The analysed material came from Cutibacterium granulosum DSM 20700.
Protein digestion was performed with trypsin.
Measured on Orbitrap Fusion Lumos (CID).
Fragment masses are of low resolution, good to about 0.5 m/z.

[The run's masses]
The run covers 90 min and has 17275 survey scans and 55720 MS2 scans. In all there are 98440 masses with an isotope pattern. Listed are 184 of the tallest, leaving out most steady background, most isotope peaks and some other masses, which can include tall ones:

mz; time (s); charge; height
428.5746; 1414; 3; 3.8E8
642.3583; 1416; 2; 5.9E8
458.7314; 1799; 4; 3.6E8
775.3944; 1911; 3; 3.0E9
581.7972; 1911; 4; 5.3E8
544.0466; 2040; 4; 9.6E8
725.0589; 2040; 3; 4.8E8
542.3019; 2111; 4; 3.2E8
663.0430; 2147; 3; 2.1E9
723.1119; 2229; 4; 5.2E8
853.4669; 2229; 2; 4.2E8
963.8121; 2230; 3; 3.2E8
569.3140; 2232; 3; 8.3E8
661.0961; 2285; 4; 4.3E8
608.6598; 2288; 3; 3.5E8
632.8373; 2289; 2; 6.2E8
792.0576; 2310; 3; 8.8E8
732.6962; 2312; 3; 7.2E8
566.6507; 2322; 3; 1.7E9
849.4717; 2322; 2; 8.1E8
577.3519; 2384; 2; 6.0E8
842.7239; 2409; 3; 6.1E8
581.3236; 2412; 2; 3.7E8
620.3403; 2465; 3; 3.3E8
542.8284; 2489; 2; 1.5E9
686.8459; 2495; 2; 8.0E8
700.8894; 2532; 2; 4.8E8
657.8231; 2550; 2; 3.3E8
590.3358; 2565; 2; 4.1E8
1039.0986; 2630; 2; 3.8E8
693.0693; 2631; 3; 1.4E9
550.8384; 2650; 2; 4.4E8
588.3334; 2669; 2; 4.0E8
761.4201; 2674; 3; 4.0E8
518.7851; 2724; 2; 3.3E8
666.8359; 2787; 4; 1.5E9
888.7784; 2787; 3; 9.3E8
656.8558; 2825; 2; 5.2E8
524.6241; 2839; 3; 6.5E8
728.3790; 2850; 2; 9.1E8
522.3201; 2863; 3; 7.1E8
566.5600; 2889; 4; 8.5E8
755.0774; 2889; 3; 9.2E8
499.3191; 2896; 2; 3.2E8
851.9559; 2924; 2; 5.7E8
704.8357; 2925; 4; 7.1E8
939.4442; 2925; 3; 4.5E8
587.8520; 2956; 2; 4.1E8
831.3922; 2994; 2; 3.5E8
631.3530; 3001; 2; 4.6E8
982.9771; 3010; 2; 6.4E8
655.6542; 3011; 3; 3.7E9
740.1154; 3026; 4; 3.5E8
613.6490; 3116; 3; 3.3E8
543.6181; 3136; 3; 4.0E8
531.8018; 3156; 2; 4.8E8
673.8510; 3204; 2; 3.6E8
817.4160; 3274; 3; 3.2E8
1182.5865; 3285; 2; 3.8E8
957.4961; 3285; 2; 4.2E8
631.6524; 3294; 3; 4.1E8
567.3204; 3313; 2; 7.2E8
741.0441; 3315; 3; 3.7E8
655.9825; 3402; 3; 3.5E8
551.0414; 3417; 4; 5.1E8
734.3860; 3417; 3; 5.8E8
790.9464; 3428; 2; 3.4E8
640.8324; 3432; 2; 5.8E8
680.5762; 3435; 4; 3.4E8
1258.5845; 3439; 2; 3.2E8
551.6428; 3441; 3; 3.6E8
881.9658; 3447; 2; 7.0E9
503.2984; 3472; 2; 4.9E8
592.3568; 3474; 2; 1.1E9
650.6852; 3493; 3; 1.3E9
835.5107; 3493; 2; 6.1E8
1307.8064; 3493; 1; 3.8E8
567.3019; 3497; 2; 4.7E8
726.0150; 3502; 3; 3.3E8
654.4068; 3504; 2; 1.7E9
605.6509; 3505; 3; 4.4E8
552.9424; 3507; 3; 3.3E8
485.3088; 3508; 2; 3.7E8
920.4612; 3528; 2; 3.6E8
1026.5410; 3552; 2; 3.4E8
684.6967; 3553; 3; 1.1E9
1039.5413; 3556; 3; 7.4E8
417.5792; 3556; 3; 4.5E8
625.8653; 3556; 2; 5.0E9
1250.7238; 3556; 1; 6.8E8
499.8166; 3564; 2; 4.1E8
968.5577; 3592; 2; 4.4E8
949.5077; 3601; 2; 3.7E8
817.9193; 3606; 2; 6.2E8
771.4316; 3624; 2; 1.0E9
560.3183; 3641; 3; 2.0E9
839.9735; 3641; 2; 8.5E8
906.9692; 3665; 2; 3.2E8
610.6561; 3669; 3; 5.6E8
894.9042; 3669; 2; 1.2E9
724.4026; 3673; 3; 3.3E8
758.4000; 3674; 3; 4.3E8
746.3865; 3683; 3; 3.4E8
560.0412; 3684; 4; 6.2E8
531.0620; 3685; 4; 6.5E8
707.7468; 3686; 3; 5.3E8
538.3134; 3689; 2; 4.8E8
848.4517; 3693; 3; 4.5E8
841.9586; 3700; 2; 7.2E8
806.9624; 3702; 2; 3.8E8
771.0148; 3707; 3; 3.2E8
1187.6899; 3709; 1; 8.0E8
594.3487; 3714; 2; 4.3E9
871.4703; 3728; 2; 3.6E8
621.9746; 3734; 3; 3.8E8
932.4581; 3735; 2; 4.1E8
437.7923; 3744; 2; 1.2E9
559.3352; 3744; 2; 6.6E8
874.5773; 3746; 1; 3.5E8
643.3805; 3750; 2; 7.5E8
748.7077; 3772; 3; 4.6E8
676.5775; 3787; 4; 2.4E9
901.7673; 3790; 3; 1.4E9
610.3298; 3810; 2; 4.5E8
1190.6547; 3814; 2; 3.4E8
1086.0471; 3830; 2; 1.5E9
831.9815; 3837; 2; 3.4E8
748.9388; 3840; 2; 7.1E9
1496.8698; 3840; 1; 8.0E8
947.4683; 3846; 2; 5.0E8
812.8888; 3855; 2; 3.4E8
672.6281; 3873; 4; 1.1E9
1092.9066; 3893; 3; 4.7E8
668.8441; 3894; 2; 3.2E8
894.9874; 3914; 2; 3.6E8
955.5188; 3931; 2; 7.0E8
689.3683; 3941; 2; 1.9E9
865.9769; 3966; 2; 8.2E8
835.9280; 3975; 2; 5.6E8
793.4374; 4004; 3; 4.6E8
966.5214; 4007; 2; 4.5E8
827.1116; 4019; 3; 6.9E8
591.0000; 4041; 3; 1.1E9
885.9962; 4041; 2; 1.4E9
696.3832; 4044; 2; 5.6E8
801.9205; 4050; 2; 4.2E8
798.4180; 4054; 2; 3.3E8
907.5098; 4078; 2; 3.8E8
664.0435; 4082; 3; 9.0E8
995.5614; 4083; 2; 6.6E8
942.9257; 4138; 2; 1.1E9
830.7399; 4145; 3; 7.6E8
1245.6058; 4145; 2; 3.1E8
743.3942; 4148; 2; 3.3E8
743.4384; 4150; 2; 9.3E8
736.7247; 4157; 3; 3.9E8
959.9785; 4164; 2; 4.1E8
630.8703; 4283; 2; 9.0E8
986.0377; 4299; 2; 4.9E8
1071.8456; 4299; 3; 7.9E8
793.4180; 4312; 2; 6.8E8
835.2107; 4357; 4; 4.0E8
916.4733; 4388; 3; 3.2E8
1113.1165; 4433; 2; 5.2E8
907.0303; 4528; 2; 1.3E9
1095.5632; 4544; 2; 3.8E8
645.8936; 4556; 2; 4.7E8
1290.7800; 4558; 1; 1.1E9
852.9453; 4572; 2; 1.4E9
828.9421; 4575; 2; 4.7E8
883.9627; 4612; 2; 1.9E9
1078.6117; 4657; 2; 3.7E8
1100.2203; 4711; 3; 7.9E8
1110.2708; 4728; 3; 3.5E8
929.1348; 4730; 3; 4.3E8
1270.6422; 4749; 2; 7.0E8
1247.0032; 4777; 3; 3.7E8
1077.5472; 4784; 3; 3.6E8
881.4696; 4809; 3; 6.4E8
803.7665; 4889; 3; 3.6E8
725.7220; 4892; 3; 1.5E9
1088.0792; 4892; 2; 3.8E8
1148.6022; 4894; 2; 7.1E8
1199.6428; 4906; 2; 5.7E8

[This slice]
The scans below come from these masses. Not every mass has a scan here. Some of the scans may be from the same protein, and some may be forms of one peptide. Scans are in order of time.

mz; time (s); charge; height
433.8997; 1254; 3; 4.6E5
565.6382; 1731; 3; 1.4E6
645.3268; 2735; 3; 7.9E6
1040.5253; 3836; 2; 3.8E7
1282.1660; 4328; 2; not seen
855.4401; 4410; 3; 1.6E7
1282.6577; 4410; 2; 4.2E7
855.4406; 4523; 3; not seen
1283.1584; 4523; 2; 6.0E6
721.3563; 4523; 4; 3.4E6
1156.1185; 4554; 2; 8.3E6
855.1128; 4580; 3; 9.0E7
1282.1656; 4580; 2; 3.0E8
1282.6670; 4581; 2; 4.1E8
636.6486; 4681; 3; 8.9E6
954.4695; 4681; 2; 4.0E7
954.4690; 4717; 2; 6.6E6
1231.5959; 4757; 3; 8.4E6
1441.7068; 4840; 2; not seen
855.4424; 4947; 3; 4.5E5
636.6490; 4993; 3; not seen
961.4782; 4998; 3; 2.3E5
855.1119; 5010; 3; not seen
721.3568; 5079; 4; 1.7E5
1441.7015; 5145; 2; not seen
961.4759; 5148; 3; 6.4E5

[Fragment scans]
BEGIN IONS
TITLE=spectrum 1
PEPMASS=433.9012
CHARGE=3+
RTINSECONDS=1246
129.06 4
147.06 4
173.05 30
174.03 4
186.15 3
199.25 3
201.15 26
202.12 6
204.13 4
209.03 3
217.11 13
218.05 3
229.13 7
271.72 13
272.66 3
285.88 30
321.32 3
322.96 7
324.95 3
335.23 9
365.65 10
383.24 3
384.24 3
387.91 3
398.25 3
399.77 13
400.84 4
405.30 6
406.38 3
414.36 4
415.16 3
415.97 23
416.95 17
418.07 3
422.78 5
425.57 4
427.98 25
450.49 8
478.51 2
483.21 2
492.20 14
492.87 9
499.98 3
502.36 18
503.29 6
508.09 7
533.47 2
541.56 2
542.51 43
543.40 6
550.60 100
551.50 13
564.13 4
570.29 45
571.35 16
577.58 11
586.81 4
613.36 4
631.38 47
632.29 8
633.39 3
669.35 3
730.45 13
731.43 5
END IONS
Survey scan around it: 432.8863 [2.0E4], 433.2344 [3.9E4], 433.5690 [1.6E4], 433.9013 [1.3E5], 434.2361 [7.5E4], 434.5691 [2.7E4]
What it could be:
- REFHVEANIGK (confidence 99%)
Protein: Elongation factor G (fusA, A0A9X5LUN3)
Peak assignments: 631.38 -> y(6); 570.29 -> b(4); 285.88 -> b(4)++; 427.98 -> precursor-H2O+++; 502.36 -> y(5); 571.35 -> b(4) 13C; 492.20 -> b(8)++; 399.77 -> b(6)++; 217.11 -> b(3)++; 730.45 -> y(7); 577.58 -> b(10)++; 365.65 -> y(7)++; 335.23 -> b(5)++; 632.29 -> y(6) 13C; 503.29 -> y(5) 13C; 405.30 -> a(3); 731.43 -> y(7) 13C; 204.13 -> y(2); 147.06 -> y(1); 186.15 -> y(2)-H2O; 669.35 -> b(5)

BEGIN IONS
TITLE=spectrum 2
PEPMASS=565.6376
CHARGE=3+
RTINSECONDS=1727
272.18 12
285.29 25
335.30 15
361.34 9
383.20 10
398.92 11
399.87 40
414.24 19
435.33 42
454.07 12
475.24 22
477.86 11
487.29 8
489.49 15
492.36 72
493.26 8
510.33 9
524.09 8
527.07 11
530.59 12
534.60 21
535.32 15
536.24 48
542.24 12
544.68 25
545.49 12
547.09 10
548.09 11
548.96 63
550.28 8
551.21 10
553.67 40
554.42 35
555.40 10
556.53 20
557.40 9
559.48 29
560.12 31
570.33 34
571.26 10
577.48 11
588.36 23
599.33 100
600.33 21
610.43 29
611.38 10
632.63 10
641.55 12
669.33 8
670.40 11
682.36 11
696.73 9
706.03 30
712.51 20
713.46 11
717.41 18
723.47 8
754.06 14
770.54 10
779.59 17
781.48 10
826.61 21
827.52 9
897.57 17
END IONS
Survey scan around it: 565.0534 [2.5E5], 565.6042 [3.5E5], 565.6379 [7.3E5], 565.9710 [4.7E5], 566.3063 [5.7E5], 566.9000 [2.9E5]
Against scan 1, the neutral mass is about 395.21 Da heavier. Recurring here: scan 1's b(4), b(5), b(5)++, b(6)++, b(8)++ and b(10)++. Shifted by that mass: scan 1's y(2) to 599.33 (y(6) here), y(5) to 897.57 (y(9) here).
What it could be:
- REFHVEANIGKPQVA (confidence 99%)
Protein: Elongation factor G (fusA, A0A9X5LUN3)
Peak assignments: 599.33 -> y(6); 492.36 -> b(8)++; 548.96 -> b(9)++; 536.24 -> b(14)+++; 435.33 -> b(7)++; 399.87 -> b(6)++; 570.33 -> b(4); 826.61 -> y(8); 600.33 -> y(6) 13C; 712.51 -> y(7); 414.24 -> y(4); 897.57 -> y(9); 335.30 -> b(5)++; 754.06 -> b(13)++; 641.55 -> b(11)++; 577.48 -> b(10)++; 713.46 -> y(7) 13C; 571.26 -> b(4) 13C; 827.52 -> y(8) 13C; 669.33 -> b(5)

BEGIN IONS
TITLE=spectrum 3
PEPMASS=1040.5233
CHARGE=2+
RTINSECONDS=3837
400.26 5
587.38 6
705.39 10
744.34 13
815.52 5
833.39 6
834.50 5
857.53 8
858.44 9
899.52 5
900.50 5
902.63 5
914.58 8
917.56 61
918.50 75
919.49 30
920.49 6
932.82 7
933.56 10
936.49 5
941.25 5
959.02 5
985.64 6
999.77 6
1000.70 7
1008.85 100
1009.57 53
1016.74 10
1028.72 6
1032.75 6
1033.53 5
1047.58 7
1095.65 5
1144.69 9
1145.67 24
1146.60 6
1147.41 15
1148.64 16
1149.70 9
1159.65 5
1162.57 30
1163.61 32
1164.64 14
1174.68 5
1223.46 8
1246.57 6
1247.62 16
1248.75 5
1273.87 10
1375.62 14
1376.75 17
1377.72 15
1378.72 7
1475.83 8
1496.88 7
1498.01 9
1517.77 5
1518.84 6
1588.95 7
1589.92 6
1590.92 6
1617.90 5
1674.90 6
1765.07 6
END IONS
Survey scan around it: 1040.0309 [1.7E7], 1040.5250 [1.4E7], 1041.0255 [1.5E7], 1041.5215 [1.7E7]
What it could be:
- YTGGILVEVTEPPAGGMPYK at M+1 (confidence 85%)
Protein: Methylmalonyl-CoA epimerase (H641_01898, U1FEA6)
Peak assignments: 917.56 -> y(9); 1162.57 -> b(11); 1147.41 -> y(11); 1375.62 -> y(13); 705.39 -> y(7)-H2O; 1144.69 -> b(11)-H2O; 914.58 -> b(9)-H2O; 1246.57 -> y(12); 833.39 -> b(8); 587.38 -> b(6)-H2O; 815.52 -> b(8)-H2O

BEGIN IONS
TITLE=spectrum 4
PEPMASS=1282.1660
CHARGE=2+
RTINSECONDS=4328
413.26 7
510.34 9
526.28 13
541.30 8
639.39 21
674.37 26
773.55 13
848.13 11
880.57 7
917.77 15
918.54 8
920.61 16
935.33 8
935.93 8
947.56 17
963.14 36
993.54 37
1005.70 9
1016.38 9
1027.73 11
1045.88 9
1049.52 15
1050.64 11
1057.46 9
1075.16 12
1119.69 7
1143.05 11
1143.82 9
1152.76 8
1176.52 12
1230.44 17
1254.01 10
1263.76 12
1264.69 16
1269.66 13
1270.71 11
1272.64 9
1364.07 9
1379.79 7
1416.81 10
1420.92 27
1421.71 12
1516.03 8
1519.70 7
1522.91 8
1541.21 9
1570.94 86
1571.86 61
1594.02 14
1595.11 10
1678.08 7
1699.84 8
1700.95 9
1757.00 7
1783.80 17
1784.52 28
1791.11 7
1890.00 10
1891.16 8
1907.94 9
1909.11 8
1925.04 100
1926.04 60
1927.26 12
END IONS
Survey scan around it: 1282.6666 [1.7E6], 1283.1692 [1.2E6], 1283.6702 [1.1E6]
What it could be:
- VIIAIEPQEPGFGYEFVNAVTGGR (confidence 99%)
Protein: Elongation factor G (fusA, A0A9X5LUN3)
Peak assignments: 1925.04 -> y(18); 1570.94 -> y(15); 1571.86 -> y(15) 13C; 1926.04 -> y(18) 13C; 993.54 -> b(9); 963.14 -> y(18)++; 674.37 -> y(7); 639.39 -> b(6); 920.61 -> y(9); 1049.52 -> y(10); 1269.66 -> y(12); 773.55 -> y(8); 1075.16 -> y(20)-H2O++; 1027.73 -> y(19)++; 1050.64 -> y(10) 13C; 1270.71 -> y(12) 13C; 1416.81 -> y(13); 1890.00 -> b(17); 1700.95 -> y(16) 13C; 1907.94 -> y(18)-NH3; 510.34 -> b(5); 1891.16 -> b(17) 13C; 1909.11 -> y(18)-NH3 13C; 1699.84 -> y(16); 1791.11 -> b(16)

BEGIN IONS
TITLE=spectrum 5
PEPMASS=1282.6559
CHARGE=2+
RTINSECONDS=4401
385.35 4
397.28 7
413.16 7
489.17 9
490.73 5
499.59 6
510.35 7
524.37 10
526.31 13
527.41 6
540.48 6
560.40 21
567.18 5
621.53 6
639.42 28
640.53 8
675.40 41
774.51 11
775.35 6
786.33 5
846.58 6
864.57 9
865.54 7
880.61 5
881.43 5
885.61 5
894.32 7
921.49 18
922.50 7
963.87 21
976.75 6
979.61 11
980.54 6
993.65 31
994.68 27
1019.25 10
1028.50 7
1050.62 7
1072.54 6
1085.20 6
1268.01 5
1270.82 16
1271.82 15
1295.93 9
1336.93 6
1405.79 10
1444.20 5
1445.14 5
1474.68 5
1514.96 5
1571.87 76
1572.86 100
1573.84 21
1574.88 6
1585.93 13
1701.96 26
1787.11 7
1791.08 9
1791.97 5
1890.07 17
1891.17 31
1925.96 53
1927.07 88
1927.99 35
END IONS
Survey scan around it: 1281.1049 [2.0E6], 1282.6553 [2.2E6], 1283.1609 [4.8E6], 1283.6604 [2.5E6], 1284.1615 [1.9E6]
Compared with scan 4, the neutral mass is about 0.98 Da heavier. Recurring here: that scan's b(5), b(6), b(9), b(16) and b(17).
What it could be:
- VIIAIEPQEPGFGYEFVN[Deamidated]AVTGGR (confidence 98%)
Protein: Elongation factor G (fusA, A0A9X5LUN3)
Peak assignments: 1571.87 -> y(15); 1925.96 -> y(18); 675.40 -> y(7); 993.65 -> b(9); 639.42 -> b(6); 560.40 -> y(6); 963.87 -> y(18)++; 921.49 -> y(9); 1890.07 -> b(17); 1270.82 -> y(12); 1271.82 -> y(12) 13C; 774.51 -> y(8); 1019.25 -> y(19)-H2O++; 864.57 -> b(8); 489.17 -> y(5); 1791.08 -> b(16); 640.53 -> b(6) 13C; 510.35 -> b(5); 397.28 -> b(4); 1050.62 -> y(10); 922.50 -> y(9) 13C; 775.35 -> y(8) 13C; 976.75 -> b(9)-NH3; 1072.54 -> b(10)-H2O; 621.53 -> b(6)-H2O; 846.58 -> b(8)-H2O; 1791.97 -> b(16) 13C; 1474.68 -> y(14); 1514.96 -> b(14)

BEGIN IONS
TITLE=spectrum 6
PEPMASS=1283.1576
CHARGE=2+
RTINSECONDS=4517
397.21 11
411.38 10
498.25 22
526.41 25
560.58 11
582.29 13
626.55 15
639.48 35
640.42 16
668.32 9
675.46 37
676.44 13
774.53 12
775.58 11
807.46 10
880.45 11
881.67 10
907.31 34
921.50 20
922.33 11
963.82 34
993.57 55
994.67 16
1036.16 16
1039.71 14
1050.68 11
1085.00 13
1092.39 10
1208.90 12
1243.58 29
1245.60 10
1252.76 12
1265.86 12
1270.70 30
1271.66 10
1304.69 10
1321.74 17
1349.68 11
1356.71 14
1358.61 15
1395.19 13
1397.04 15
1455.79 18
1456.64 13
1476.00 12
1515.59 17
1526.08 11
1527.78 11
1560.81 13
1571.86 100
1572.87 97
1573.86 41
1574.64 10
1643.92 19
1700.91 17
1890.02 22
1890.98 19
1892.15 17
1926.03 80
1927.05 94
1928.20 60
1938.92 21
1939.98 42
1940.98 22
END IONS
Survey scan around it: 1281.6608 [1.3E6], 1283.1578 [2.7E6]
What it could be:
- VIIAIEPQEPGFGYEFVN[Deamidated]AVTGGR at M+1 (confidence 90%)
Protein: Elongation factor G (fusA, A0A9X5LUN3)
Peak assignments: 1571.86 -> y(15); 1572.87 -> y(15) 13C; 1927.05 -> y(18) 13C; 1926.03 -> y(18); 993.57 -> b(9); 675.46 -> y(7); 639.48 -> b(6); 963.82 -> y(18)++; 1270.70 -> y(12); 1890.02 -> b(17); 921.50 -> y(9); 1890.98 -> b(17) 13C; 1643.92 -> b(15); 1700.91 -> y(16); 640.42 -> b(6) 13C; 994.67 -> b(9) 13C; 676.44 -> y(7) 13C; 774.53 -> y(8); 1252.76 -> y(12)-H2O; 1050.68 -> y(10); 922.33 -> y(9) 13C; 1271.66 -> y(12) 13C

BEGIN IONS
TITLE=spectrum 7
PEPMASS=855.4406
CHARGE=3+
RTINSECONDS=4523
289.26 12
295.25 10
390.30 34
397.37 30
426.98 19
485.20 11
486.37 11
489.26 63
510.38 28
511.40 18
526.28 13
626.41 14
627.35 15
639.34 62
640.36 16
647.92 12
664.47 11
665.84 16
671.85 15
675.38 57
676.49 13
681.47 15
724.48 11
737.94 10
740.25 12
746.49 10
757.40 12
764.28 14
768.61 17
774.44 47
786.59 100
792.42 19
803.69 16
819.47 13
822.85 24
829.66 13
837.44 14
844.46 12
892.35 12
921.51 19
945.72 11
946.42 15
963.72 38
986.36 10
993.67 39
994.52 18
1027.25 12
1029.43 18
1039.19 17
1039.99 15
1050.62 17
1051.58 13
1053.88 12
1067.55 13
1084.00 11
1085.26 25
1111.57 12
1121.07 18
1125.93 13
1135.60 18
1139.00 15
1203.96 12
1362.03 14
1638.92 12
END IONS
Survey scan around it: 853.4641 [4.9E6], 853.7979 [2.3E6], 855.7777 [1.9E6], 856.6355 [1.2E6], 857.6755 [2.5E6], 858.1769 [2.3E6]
Same neutral mass as scan 5, at another charge, but 2 min later. Shared peaks include scan 5's b(6), b(9), y(5), y(7), y(8), y(9), y(10) and y(18)++.
What it could be:
- VIIAIEPQEPGFGYEFVN[Deamidated]AVTGGR (confidence 98%)
Protein: Elongation factor G (fusA, A0A9X5LUN3)
Peak assignments: 786.59 -> y(15)++; 489.26 -> y(5); 639.34 -> b(6); 675.38 -> y(7); 774.44 -> y(8); 993.67 -> b(9); 963.72 -> y(18)++; 390.30 -> y(4); 397.37 -> b(4); 510.38 -> b(5); 822.85 -> b(15)++; 921.51 -> y(9); 994.52 -> b(9) 13C; 1050.62 -> y(10); 640.36 -> b(6) 13C; 1139.00 -> b(21)++; 1051.58 -> y(10) 13C; 647.92 -> b(12)++; 757.40 -> y(8)-NH3; 289.26 -> y(3); 945.72 -> b(17)++; 737.94 -> y(14)++

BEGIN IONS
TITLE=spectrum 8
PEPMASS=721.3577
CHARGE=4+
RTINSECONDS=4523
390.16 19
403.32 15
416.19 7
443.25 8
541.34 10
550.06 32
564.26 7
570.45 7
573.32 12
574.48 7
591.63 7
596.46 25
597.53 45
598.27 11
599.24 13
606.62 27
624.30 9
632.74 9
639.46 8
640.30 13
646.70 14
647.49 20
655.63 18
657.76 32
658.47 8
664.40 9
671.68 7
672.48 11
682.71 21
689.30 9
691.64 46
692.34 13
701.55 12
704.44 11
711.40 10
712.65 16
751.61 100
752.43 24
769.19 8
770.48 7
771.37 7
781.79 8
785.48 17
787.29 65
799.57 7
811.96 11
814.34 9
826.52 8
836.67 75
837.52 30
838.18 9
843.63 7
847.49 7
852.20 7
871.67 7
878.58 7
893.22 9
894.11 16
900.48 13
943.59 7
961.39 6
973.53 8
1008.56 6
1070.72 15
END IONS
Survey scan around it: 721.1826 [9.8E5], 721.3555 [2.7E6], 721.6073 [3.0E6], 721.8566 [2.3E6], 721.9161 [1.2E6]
What it could be:
- VHTDEETGQTIVAGMGELHLDVFIDR (confidence 99%)
Protein: Elongation factor G (fusA, A0A9X5LUN3)
Peak assignments: 751.61 -> y(13)++; 836.67 -> y(15)++; 787.29 -> y(14)++; 691.64 -> b(13)++; 657.76 -> y(11)++; 550.06 -> y(4) or b(10)++; 606.62 -> b(11)++; 785.48 -> b(15)++; 403.32 -> y(3); 814.34 -> b(16)++; 893.22 -> y(16)++; 878.58 -> b(17)++; 943.59 -> y(17)++

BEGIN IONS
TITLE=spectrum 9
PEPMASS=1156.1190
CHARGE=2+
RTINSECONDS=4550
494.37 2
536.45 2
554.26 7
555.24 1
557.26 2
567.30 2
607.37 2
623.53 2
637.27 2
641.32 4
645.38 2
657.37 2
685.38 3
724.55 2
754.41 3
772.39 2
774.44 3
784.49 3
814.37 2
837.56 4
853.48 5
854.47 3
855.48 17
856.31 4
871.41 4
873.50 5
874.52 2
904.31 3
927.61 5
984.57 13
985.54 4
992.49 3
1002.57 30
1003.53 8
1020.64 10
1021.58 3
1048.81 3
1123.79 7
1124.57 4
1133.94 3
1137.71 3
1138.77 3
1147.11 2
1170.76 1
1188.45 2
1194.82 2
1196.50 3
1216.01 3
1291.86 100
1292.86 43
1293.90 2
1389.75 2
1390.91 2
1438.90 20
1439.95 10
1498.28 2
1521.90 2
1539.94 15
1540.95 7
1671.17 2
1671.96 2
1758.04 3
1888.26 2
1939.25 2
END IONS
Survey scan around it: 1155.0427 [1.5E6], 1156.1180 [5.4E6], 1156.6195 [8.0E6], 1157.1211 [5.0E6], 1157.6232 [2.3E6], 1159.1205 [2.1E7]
What it could be:
- PITLESMTFPAPVIEQAIEPK (confidence 99%)
Protein: Elongation factor G (fusA, A0A9X5LUN3)
Peak assignments: 1291.86 -> y(12); 1292.86 -> y(12) 13C; 1002.57 -> b(9)-H2O; 1438.90 -> y(13); 855.48 -> b(8)-H2O; 1539.94 -> y(14); 1020.64 -> b(9); 1439.95 -> y(13) 13C; 1003.53 -> b(9)-H2O 13C; 1123.79 -> y(10); 1540.95 -> y(14) 13C; 554.26 -> b(5); 873.50 -> b(8); 927.61 -> y(8); 856.31 -> b(8)-H2O 13C; 641.32 -> b(6); 1758.04 -> y(16); 1021.58 -> b(9) 13C; 754.41 -> b(7)-H2O; 685.38 -> y(6); 1521.90 -> y(14)-H2O; 874.52 -> b(8) 13C; 536.45 -> b(5)-H2O; 1170.76 -> b(11)-H2O; 555.24 -> b(5) 13C

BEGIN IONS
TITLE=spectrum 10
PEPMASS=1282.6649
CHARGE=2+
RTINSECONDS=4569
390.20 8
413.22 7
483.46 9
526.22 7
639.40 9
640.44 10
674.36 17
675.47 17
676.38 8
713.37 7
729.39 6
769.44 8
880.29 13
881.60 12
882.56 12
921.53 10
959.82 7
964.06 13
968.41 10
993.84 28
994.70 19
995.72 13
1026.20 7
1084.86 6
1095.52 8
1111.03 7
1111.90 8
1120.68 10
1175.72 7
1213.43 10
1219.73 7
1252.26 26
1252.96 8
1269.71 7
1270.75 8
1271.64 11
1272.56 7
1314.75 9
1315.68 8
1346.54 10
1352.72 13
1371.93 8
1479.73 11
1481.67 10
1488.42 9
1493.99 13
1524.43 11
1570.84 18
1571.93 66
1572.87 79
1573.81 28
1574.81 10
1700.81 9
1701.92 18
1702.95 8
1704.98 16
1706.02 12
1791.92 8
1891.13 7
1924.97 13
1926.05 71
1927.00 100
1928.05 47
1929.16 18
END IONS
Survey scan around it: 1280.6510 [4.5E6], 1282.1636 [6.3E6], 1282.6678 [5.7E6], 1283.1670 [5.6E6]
What it could be:
- VIIAIEPQEPGFGYEFVN[Deamidated]AVTGGR (confidence 35%)
- VIIAIEPQ[Deamidated]EPGFGYEFVNAVTGGR (confidence 5%)
Protein: Elongation factor G (fusA, A0A9X5LUN3), if the peptide is right
Peak assignments for the leading candidate: 1927.00 -> y(18) 13C; 1572.87 -> y(15) 13C; 1926.05 -> y(18); 1571.93 -> y(15); 993.84 -> b(9); 994.70 -> b(9) 13C; 675.47 -> y(7); 921.53 -> y(9); 639.40 -> b(6); 1700.81 -> y(16); 1270.75 -> y(12); 390.20 -> y(4); 676.38 -> y(7) 13C; 1084.86 -> y(20)++

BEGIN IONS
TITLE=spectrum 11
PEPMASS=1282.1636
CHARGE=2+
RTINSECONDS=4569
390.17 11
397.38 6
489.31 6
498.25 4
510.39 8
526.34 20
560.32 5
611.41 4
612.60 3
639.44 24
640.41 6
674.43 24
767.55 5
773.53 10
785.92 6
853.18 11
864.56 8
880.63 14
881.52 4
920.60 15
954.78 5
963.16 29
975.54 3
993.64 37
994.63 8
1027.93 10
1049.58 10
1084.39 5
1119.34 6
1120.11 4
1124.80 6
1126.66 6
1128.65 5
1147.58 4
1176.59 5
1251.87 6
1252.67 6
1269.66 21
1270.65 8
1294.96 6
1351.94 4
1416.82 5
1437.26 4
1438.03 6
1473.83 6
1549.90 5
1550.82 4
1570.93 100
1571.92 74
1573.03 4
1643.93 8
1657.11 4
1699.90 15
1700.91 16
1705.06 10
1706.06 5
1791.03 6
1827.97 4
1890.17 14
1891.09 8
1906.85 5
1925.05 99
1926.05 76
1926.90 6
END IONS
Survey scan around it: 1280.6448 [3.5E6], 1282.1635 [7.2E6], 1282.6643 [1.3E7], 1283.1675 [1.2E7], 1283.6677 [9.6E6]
Same precursor as scan 4, but 4 min later. Shared peaks include that scan's y(10), y(12), y(13), y(15), y(16), y(18), y(18)++ and y(19)++.
What it could be:
- VIIAIEPQEPGFGYEFVNAVTGGR (confidence 99%)
Protein: Elongation factor G (fusA, A0A9X5LUN3)
Peak assignments: 1570.93 -> y(15); 1925.05 -> y(18); 1926.05 -> y(18) 13C; 1571.92 -> y(15) 13C; 993.64 -> b(9); 963.16 -> y(18)++; 674.43 -> y(7); 639.44 -> b(6); 1269.66 -> y(12); 1700.91 -> y(16) 13C; 1699.90 -> y(16); 920.60 -> y(9); 1890.17 -> b(17); 390.17 -> y(4); 773.53 -> y(8); 1049.58 -> y(10); 1027.93 -> y(19)++; 1643.93 -> b(15); 510.39 -> b(5); 1270.65 -> y(12) 13C; 994.63 -> b(9) 13C; 864.56 -> b(8); 1891.09 -> b(17) 13C; 640.41 -> b(6) 13C; 1252.67 -> y(12)-NH3; 1473.83 -> y(14); 489.31 -> y(5); 1791.03 -> b(16); 785.92 -> y(15)++; 397.38 -> b(4); 560.32 -> y(6); 1416.82 -> y(13); 611.41 -> a(6); 1351.94 -> b(13); 1147.58 -> b(11); 1827.97 -> y(17); 975.54 -> b(9)-H2O

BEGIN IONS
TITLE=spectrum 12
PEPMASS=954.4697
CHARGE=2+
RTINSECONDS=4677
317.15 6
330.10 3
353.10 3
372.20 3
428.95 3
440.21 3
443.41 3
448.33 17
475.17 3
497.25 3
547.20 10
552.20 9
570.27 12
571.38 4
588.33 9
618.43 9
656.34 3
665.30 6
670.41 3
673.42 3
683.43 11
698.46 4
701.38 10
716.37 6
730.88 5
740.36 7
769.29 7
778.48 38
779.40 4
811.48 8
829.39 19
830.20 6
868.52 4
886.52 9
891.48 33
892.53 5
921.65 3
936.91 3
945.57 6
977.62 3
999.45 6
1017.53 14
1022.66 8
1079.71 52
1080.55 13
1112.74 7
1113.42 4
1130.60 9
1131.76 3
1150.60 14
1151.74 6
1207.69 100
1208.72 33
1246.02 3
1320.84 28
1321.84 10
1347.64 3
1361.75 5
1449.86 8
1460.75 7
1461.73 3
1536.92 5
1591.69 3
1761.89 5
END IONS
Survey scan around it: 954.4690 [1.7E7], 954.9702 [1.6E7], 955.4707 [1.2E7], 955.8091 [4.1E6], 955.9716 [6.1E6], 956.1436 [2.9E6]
What it could be:
- EEISEIGAGMIC[Carbamidomethyl]AVMGLK (confidence 99%)
Protein: Elongation factor G (fusA, A0A9X5LUN3)
Peak assignments: 1207.69 -> y(12); 1079.71 -> y(10); 778.48 -> y(7); 891.48 -> y(8); 1208.72 -> y(12) 13C; 1320.84 -> y(13); 829.39 -> b(8); 448.33 -> y(4); 1017.53 -> b(10); 1150.60 -> y(11); 1080.55 -> y(10) 13C; 570.27 -> b(5)-H2O; 683.43 -> b(6)-H2O; 701.38 -> b(6); 1321.84 -> y(13) 13C; 547.20 -> y(5); 618.43 -> y(6); 1130.60 -> b(11); 588.33 -> b(5); 886.52 -> b(9); 811.48 -> b(8)-H2O; 1449.86 -> y(14); 1022.66 -> y(9); 740.36 -> b(7)-H2O; 1112.74 -> b(11)-H2O; 1460.75 -> b(14); 830.20 -> b(8) 13C; 999.45 -> b(10)-H2O; 945.57 -> precursor-H2O++; 317.15 -> y(3); 1151.74 -> y(11) 13C; 1361.75 -> b(13); 1536.92 -> y(15); 892.53 -> y(8) 13C; 868.52 -> b(9)-H2O; 571.38 -> b(5)-H2O 13C; 779.40 -> y(7) 13C; 1131.76 -> b(11) 13C; 673.42 -> a(6); 372.20 -> b(3); 1591.69 -> b(15); 1461.73 -> b(14) 13C

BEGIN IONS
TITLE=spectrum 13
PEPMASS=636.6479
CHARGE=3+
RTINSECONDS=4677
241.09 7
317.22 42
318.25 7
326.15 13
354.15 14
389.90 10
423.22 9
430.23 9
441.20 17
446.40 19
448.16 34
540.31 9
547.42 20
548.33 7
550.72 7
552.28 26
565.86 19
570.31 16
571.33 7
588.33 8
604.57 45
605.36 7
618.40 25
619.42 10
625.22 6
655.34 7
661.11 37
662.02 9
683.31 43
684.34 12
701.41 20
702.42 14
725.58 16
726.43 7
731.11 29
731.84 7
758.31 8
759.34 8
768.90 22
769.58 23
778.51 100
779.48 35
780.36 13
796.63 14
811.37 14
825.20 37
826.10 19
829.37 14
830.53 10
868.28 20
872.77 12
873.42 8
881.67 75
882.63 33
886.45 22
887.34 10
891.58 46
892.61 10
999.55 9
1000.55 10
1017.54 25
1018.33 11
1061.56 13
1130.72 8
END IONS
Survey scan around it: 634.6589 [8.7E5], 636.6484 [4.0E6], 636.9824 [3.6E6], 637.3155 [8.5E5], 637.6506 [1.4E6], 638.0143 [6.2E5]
The same neutral mass as scan 12, in a different charge state and at about the same time. Shared peaks include that scan's b(10), b(11), y(3), y(4), y(5), y(6), y(7) and y(8).
What it could be:
- EEISEIGAGMIC[Carbamidomethyl]AVMGLK (confidence 99%)
Protein: Elongation factor G (fusA, A0A9X5LUN3)
Peak assignments: 778.51 -> y(7); 881.67 -> b(17)++; 891.58 -> y(8); 604.57 -> y(12)++; 683.31 -> b(6)-H2O; 317.22 -> y(3); 661.11 -> y(13)++; 825.20 -> b(16)++; 779.48 -> y(7) 13C; 448.16 -> y(4); 731.11 -> b(14)++; 618.40 -> y(6); 1017.54 -> b(10); 886.45 -> b(9); 768.90 -> y(15)++; 547.42 -> y(5); 701.41 -> b(6); 565.86 -> b(11)++; 446.40 -> y(8)++; 441.20 -> b(4)-H2O; 725.58 -> y(14)++; 570.31 -> b(5)-H2O; 811.37 -> b(8)-H2O; 354.15 -> b(3)-H2O; 829.37 -> b(8); 796.63 -> b(15)++; 684.34 -> b(6)-H2O 13C; 389.90 -> y(7)++; 619.42 -> y(6) 13C; 887.34 -> b(9) 13C; 892.61 -> y(8) 13C; 999.55 -> b(10)-H2O; 540.31 -> y(10)++; 1130.72 -> b(11); 588.33 -> b(5); 758.31 -> b(7); 241.09 -> b(2)-H2O; 571.33 -> b(5)-H2O 13C; 548.33 -> y(5) 13C

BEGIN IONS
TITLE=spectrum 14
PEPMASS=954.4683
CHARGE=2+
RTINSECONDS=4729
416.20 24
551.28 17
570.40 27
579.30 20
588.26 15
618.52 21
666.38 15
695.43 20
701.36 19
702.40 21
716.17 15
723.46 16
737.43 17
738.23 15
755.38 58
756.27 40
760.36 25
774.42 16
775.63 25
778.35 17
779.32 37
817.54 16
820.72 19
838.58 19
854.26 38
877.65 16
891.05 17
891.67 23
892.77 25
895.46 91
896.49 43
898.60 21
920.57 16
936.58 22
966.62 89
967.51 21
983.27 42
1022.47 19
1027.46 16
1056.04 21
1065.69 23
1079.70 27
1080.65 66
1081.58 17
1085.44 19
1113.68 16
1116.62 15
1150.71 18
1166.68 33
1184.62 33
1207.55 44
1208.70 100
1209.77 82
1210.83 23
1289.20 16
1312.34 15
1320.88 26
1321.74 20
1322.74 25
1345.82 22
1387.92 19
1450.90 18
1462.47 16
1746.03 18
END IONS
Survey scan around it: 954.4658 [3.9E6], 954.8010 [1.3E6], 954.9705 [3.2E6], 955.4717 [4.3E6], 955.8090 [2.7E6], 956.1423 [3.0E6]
The same neutral mass as scan 13, at another charge. Shared peaks include scan 13's b(5), b(6), y(6), y(7) and y(8).
What it could be:
- EEISEIGAGMIC[Carbamidomethyl]AVMGLK (confidence 90%)
Protein: Elongation factor G (fusA, A0A9X5LUN3)
Peak assignments: 1207.55 -> y(12); 570.40 -> b(5)-H2O; 1079.70 -> y(10); 1320.88 -> y(13); 891.67 -> y(8); 618.52 -> y(6); 1321.74 -> y(13) 13C; 1022.47 -> y(9); 701.36 -> b(6); 1150.71 -> y(11); 778.35 -> y(7); 588.26 -> b(5)

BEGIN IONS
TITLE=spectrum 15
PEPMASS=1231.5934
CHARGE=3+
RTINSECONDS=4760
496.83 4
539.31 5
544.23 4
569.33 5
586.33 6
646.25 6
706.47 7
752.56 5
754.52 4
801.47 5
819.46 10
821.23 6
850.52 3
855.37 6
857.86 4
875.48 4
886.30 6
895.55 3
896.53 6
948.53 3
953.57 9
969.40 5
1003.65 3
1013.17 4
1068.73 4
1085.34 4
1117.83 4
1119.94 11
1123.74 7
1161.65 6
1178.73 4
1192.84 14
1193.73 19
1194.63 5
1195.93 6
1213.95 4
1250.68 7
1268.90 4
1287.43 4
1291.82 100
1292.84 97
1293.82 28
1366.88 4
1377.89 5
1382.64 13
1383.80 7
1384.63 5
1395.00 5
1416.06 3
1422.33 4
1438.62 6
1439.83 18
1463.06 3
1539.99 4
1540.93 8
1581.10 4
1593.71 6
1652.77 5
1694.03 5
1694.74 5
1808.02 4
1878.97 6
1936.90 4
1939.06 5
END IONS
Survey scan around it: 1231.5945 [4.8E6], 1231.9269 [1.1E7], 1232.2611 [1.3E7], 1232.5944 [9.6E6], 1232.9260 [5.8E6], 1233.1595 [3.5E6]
Against scan 9, this peptide measures about 1381.53 Da heavier. Shared peaks include that scan's y(10), y(12) and y(14).
What it could be:
- DTTTGETLC[Carbamidomethyl]DSSNPITLESMTFPAPVIEQAIEPK (confidence 90%)
Protein: Elongation factor G (fusA, A0A9X5LUN3)
Peak assignments: 1291.82 -> y(12); 1292.84 -> y(12) 13C; 1192.84 -> b(22)-H2O++; 1382.64 -> b(13); 819.46 -> b(8); 1123.74 -> y(10); 706.47 -> b(7); 801.47 -> b(8)-H2O; 1539.99 -> y(14)

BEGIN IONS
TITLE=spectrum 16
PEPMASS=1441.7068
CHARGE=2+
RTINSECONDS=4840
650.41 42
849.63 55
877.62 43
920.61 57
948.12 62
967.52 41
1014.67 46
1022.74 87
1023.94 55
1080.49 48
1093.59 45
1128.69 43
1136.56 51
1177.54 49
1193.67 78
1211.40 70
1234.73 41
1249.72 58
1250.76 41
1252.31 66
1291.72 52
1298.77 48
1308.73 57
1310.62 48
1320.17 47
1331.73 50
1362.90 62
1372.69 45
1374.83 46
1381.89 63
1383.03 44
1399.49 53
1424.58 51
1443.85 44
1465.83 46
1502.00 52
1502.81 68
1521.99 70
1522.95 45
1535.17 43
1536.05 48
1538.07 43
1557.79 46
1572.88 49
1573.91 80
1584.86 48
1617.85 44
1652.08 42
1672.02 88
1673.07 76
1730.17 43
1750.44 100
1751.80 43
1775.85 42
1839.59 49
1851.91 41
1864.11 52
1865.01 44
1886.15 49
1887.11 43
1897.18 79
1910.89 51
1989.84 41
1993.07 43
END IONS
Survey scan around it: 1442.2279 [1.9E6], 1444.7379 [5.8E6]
What it could be:
- VHTDEETGQTIVAGMGELHLDVFIDR (confidence 60%)
Protein: Elongation factor G (fusA, A0A9X5LUN3), if the peptide is right
Peak assignments: 1672.02 -> y(15); 1193.67 -> b(11)-H2O; 1673.07 -> y(15) 13C; 1381.89 -> b(13); 1502.00 -> y(13); 1572.88 -> y(14); 1886.15 -> y(17); 1310.62 -> b(12); 1014.67 -> y(8); 1383.03 -> b(13) 13C; 877.62 -> y(7); 1887.11 -> y(17) 13C

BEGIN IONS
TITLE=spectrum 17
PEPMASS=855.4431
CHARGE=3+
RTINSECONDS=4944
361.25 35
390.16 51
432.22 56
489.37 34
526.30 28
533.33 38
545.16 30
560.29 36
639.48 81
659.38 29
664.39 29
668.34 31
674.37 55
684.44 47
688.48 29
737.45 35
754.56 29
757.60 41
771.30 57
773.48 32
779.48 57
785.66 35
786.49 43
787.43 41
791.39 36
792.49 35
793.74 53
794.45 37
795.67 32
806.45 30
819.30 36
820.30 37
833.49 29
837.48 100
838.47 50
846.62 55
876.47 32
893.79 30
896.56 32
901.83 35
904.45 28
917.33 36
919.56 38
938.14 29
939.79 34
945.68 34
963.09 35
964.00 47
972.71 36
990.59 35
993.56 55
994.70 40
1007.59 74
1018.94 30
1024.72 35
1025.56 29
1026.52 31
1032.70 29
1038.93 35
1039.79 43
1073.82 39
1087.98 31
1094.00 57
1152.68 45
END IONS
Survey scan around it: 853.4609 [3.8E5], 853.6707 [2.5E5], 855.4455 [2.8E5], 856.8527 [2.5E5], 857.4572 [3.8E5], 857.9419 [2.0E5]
The same precursor as scan 7, but 7 min later. A modification may sit on another residue here, which would move the fragments between the two sites. The peaks in common include that scan's b(6), y(4), y(5) and y(14)++.
What it could be:
- VIIAIEPQ[Deamidated]EPGFGYEFVNAVTGGR (confidence 60%)
- VIIAIEPQEPGFGYEFVNAVTGGR at M+1 (confidence 25%)
Protein: Elongation factor G (fusA, A0A9X5LUN3)
Peak assignments for the leading candidate: 639.48 -> b(6); 674.37 -> y(7); 390.16 -> y(4); 560.29 -> y(6); 1038.93 -> b(19)++; 737.45 -> y(14)++; 489.37 -> y(5); 896.56 -> b(16)++; 773.48 -> y(8); 1087.98 -> b(20)++; 1018.94 -> y(19)-H2O++

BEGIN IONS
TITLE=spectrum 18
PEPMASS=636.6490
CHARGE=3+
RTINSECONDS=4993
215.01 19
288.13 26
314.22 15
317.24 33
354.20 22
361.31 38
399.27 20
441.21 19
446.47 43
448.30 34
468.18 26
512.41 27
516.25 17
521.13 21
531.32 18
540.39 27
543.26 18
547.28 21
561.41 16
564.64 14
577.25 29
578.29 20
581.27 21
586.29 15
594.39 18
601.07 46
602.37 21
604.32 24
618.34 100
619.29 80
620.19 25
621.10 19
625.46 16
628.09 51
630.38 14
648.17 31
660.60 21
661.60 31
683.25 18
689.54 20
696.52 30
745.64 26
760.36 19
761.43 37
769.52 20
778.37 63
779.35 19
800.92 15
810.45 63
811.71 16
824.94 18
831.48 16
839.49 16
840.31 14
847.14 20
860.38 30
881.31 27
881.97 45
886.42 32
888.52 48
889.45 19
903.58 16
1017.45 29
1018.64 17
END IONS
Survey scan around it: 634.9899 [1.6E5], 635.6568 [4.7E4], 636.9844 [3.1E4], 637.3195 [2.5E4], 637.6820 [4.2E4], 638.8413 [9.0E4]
The same neutral mass as scan 12, in a different charge state, but 5 min later. The peaks in common include that scan's b(9), b(10), y(3), y(4), y(5), y(6) and y(7).
What it could be:
- EEISEIGAGMIC[Carbamidomethyl]AVMGLK (confidence 99%)
Protein: Elongation factor G (fusA, A0A9X5LUN3)
Peak assignments: 618.34 -> y(6); 778.37 -> y(7); 446.47 -> y(8)++; 448.30 -> y(4); 317.24 -> y(3); 886.42 -> b(9); 1017.45 -> b(10); 540.39 -> y(10)++; 604.32 -> y(12)++; 354.20 -> b(3)-H2O; 547.28 -> y(5); 779.35 -> y(7) 13C; 441.21 -> b(4)-H2O; 824.94 -> b(16)++; 1018.64 -> b(10) 13C

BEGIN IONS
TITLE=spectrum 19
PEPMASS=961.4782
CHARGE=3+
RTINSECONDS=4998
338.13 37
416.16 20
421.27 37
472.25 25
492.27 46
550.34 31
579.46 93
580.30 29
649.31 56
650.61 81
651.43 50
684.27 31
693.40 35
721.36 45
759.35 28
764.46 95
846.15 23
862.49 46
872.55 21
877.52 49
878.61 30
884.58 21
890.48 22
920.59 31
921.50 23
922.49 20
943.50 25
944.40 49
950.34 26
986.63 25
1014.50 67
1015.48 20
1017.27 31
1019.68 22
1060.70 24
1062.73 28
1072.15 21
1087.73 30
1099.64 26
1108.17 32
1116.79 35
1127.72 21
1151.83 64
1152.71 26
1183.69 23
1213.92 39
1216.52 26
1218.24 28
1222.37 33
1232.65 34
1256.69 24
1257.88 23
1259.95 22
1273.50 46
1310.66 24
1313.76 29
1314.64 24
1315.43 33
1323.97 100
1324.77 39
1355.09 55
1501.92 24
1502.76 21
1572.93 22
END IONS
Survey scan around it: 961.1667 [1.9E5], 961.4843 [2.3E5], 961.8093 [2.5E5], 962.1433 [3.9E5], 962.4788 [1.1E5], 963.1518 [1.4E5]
What it could be:
- VHTDEETGQTIVAGMGELHLDVFIDR (confidence 90%)
Protein: Elongation factor G (fusA, A0A9X5LUN3)
Peak assignments: 1323.97 -> y(24)++; 764.46 -> y(6); 1014.50 -> y(8); 649.31 -> y(5); 1355.09 -> b(25)++; 877.52 -> y(7); 1273.50 -> y(23)++; 338.13 -> b(3); 550.34 -> y(4); 1313.76 -> y(11); 943.50 -> y(17)++; 1314.64 -> y(11) 13C; 1310.66 -> b(12); 1256.69 -> y(10); 1257.88 -> y(10) 13C; 1127.72 -> y(9); 1015.48 -> y(8) 13C

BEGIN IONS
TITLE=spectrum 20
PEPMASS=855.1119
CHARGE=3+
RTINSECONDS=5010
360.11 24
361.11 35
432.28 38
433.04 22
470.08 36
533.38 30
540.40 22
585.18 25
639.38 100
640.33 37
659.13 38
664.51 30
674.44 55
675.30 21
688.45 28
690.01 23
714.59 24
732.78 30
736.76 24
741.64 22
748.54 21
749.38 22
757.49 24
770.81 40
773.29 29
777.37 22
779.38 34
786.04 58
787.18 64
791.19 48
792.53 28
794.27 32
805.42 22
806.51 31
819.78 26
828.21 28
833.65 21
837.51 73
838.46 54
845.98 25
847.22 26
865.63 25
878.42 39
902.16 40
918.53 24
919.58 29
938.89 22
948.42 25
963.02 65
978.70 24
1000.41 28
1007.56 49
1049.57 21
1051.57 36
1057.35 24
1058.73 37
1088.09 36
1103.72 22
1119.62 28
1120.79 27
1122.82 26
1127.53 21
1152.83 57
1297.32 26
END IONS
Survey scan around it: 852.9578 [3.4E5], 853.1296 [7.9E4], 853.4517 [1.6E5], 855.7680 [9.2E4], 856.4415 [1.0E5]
Same neutral mass as scan 11, in a different charge state, but 7 min later. Recurring here: that scan's b(6), y(7), y(8), y(10), y(15)++ and y(18)++.
What it could be:
- VIIAIEPQEPGFGYEFVNAVTGGR (confidence 90%)
Protein: Elongation factor G (fusA, A0A9X5LUN3)
Peak assignments: 639.38 -> b(6); 963.02 -> y(18)++; 786.04 -> y(15)++; 674.44 -> y(7); 640.33 -> b(6) 13C; 773.29 -> y(8); 1119.62 -> y(21)++ or a(11); 1049.57 -> y(10); 675.30 -> y(7) 13C

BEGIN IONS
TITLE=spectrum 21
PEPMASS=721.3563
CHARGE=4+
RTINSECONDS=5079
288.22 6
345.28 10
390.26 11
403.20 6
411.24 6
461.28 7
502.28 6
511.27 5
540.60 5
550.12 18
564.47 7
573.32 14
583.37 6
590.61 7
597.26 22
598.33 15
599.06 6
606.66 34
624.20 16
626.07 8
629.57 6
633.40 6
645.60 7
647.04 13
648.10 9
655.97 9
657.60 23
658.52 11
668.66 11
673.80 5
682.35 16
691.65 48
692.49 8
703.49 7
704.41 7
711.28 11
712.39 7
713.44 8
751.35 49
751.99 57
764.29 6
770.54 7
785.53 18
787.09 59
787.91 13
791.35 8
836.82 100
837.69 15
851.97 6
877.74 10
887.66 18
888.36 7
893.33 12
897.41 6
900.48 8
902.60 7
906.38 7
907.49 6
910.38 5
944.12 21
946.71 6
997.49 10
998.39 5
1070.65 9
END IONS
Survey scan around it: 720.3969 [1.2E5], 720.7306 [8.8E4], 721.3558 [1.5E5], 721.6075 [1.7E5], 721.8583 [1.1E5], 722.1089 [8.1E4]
Same precursor as scan 8, but 9 min later. The peaks in common include scan 8's b(13)++, b(15)++, y(3), y(11)++, y(13)++, y(14)++, y(15)++ and y(16)++.
What it could be:
- VHTDEETGQTIVAGMGELHLDVFIDR (confidence 90%)
Protein: Elongation factor G (fusA, A0A9X5LUN3)
Peak assignments: 836.82 -> y(15)++; 787.09 -> y(14)++; 751.35 -> y(13)++; 691.65 -> b(13)++; 606.66 -> b(11)++; 657.60 -> y(11)++; 550.12 -> y(4) or b(10)++; 785.53 -> b(15)++; 682.35 -> b(13)-H2O++; 893.33 -> y(16)++; 711.28 -> b(6); 997.49 -> b(9) or y(8)-NH3; 655.97 -> b(12)++; 764.29 -> y(6); 403.20 -> y(3)

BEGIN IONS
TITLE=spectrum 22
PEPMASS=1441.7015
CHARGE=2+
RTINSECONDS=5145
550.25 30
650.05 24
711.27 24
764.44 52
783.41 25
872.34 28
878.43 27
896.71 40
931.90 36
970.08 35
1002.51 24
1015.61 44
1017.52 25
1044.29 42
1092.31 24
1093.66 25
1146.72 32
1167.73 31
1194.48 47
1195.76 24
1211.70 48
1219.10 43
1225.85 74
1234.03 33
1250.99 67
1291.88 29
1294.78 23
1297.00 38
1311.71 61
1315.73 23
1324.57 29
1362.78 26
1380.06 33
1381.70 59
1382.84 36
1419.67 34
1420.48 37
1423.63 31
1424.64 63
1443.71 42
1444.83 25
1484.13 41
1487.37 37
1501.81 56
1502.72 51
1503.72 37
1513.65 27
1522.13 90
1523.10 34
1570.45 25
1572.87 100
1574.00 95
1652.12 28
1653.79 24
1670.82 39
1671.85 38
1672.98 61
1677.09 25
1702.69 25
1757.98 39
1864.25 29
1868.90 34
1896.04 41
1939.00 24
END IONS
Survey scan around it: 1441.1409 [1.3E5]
What it could be:
- VHTDEETGQTIVAGMGELHLDVFIDR (confidence 90%)
Protein: Elongation factor G (fusA, A0A9X5LUN3)
Peak assignments: 1572.87 -> y(14); 1574.00 -> y(14) 13C; 1381.70 -> b(13); 1501.81 -> y(13); 764.44 -> y(6); 1502.72 -> y(13) 13C; 1211.70 -> b(11); 1382.84 -> b(13) 13C; 1868.90 -> b(18); 550.25 -> y(4); 878.43 -> b(17)++; 711.27 -> b(6)

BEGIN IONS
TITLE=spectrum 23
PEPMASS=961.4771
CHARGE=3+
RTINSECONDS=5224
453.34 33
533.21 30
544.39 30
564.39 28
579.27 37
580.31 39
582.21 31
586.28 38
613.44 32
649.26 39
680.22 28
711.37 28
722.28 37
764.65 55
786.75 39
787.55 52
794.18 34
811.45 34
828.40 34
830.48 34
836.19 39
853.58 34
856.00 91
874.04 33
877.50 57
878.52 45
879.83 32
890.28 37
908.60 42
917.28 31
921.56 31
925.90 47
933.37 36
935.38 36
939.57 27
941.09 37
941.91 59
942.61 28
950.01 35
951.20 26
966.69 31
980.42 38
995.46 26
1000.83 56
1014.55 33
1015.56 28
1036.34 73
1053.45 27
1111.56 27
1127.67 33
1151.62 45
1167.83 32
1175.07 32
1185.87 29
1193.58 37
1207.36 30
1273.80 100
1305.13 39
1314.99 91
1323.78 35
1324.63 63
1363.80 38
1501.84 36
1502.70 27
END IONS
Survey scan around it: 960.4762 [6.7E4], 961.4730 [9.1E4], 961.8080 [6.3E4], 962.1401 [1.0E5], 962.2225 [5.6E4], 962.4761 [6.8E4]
Same precursor as scan 19, but 4 min later. The peaks in common include that scan's y(5), y(6), y(7), y(8), y(9) and y(24)++.
What it could be:
- VHTDEETGQTIVAGMGELHLDVFIDR (confidence 99%)
Protein: Elongation factor G (fusA, A0A9X5LUN3)
Peak assignments: 1036.34 -> y(19)++; 877.50 -> y(7); 764.65 -> y(6); 786.75 -> y(14)++; 649.26 -> y(5); 1501.84 -> y(13); 935.38 -> b(18)++; 1323.78 -> y(24)++; 453.34 -> b(4); 1127.67 -> y(9); 1014.55 -> y(8); 582.21 -> b(5); 711.37 -> b(6); 564.39 -> y(9)++ or b(5)-H2O; 1502.70 -> y(13) 13C

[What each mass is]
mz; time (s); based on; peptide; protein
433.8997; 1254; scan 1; REFHVEANIGK; fusA
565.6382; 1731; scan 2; REFHVEANIGKPQVA; fusA
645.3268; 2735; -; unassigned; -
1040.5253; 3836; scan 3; YTGGILVEVTEPPAGGMPYK at M+1; Methylmalonyl-CoA epimerase (U1FEA6)
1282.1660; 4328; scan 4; VIIAIEPQEPGFGYEFVNAVTGGR; fusA
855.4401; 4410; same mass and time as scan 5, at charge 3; VIIAIEPQEPGFGYEFVN[Deamidated]AVTGGR; fusA
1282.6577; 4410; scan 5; VIIAIEPQEPGFGYEFVN[Deamidated]AVTGGR; fusA
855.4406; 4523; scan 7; VIIAIEPQEPGFGYEFVN[Deamidated]AVTGGR; fusA
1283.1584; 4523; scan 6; VIIAIEPQEPGFGYEFVN[Deamidated]AVTGGR at M+1; fusA
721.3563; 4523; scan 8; VHTDEETGQTIVAGMGELHLDVFIDR; fusA
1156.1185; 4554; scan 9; PITLESMTFPAPVIEQAIEPK; fusA
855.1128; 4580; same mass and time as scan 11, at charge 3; VIIAIEPQEPGFGYEFVNAVTGGR; fusA
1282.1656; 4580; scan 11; VIIAIEPQEPGFGYEFVNAVTGGR; fusA
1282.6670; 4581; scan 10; VIIAIEPQEPGFGYEFVN[Deamidated]AVTGGR (only a guess); fusA, if the peptide is right
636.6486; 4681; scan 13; EEISEIGAGMIC[Carbamidomethyl]AVMGLK; fusA
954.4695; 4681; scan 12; EEISEIGAGMIC[Carbamidomethyl]AVMGLK; fusA
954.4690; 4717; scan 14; EEISEIGAGMIC[Carbamidomethyl]AVMGLK; fusA
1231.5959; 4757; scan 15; DTTTGETLC[Carbamidomethyl]DSSNPITLESMTFPAPVIEQAIEPK; fusA
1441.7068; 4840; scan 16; VHTDEETGQTIVAGMGELHLDVFIDR (uncertain); fusA, if the peptide is right
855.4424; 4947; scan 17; VIIAIEPQ[Deamidated]EPGFGYEFVNAVTGGR (uncertain); fusA
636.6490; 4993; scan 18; EEISEIGAGMIC[Carbamidomethyl]AVMGLK; fusA
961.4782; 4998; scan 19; VHTDEETGQTIVAGMGELHLDVFIDR; fusA
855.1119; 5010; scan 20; VIIAIEPQEPGFGYEFVNAVTGGR; fusA
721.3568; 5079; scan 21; VHTDEETGQTIVAGMGELHLDVFIDR; fusA
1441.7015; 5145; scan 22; VHTDEETGQTIVAGMGELHLDVFIDR; fusA
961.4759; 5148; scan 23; VHTDEETGQTIVAGMGELHLDVFIDR; fusA

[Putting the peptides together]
- Scans 1, 2, 4, 5, 6, 7, 8, 9, 11, 12, 13, 14, 15, 17, 18, 19, 20, 21, 22 and 23: 7 peptides of Elongation factor G (fusA, A0A9X5LUN3). These scans cover residues 366-417, 441-466, 469-483 and 512-535 of its 697 residues. Scans 10 and 16 may belong here too.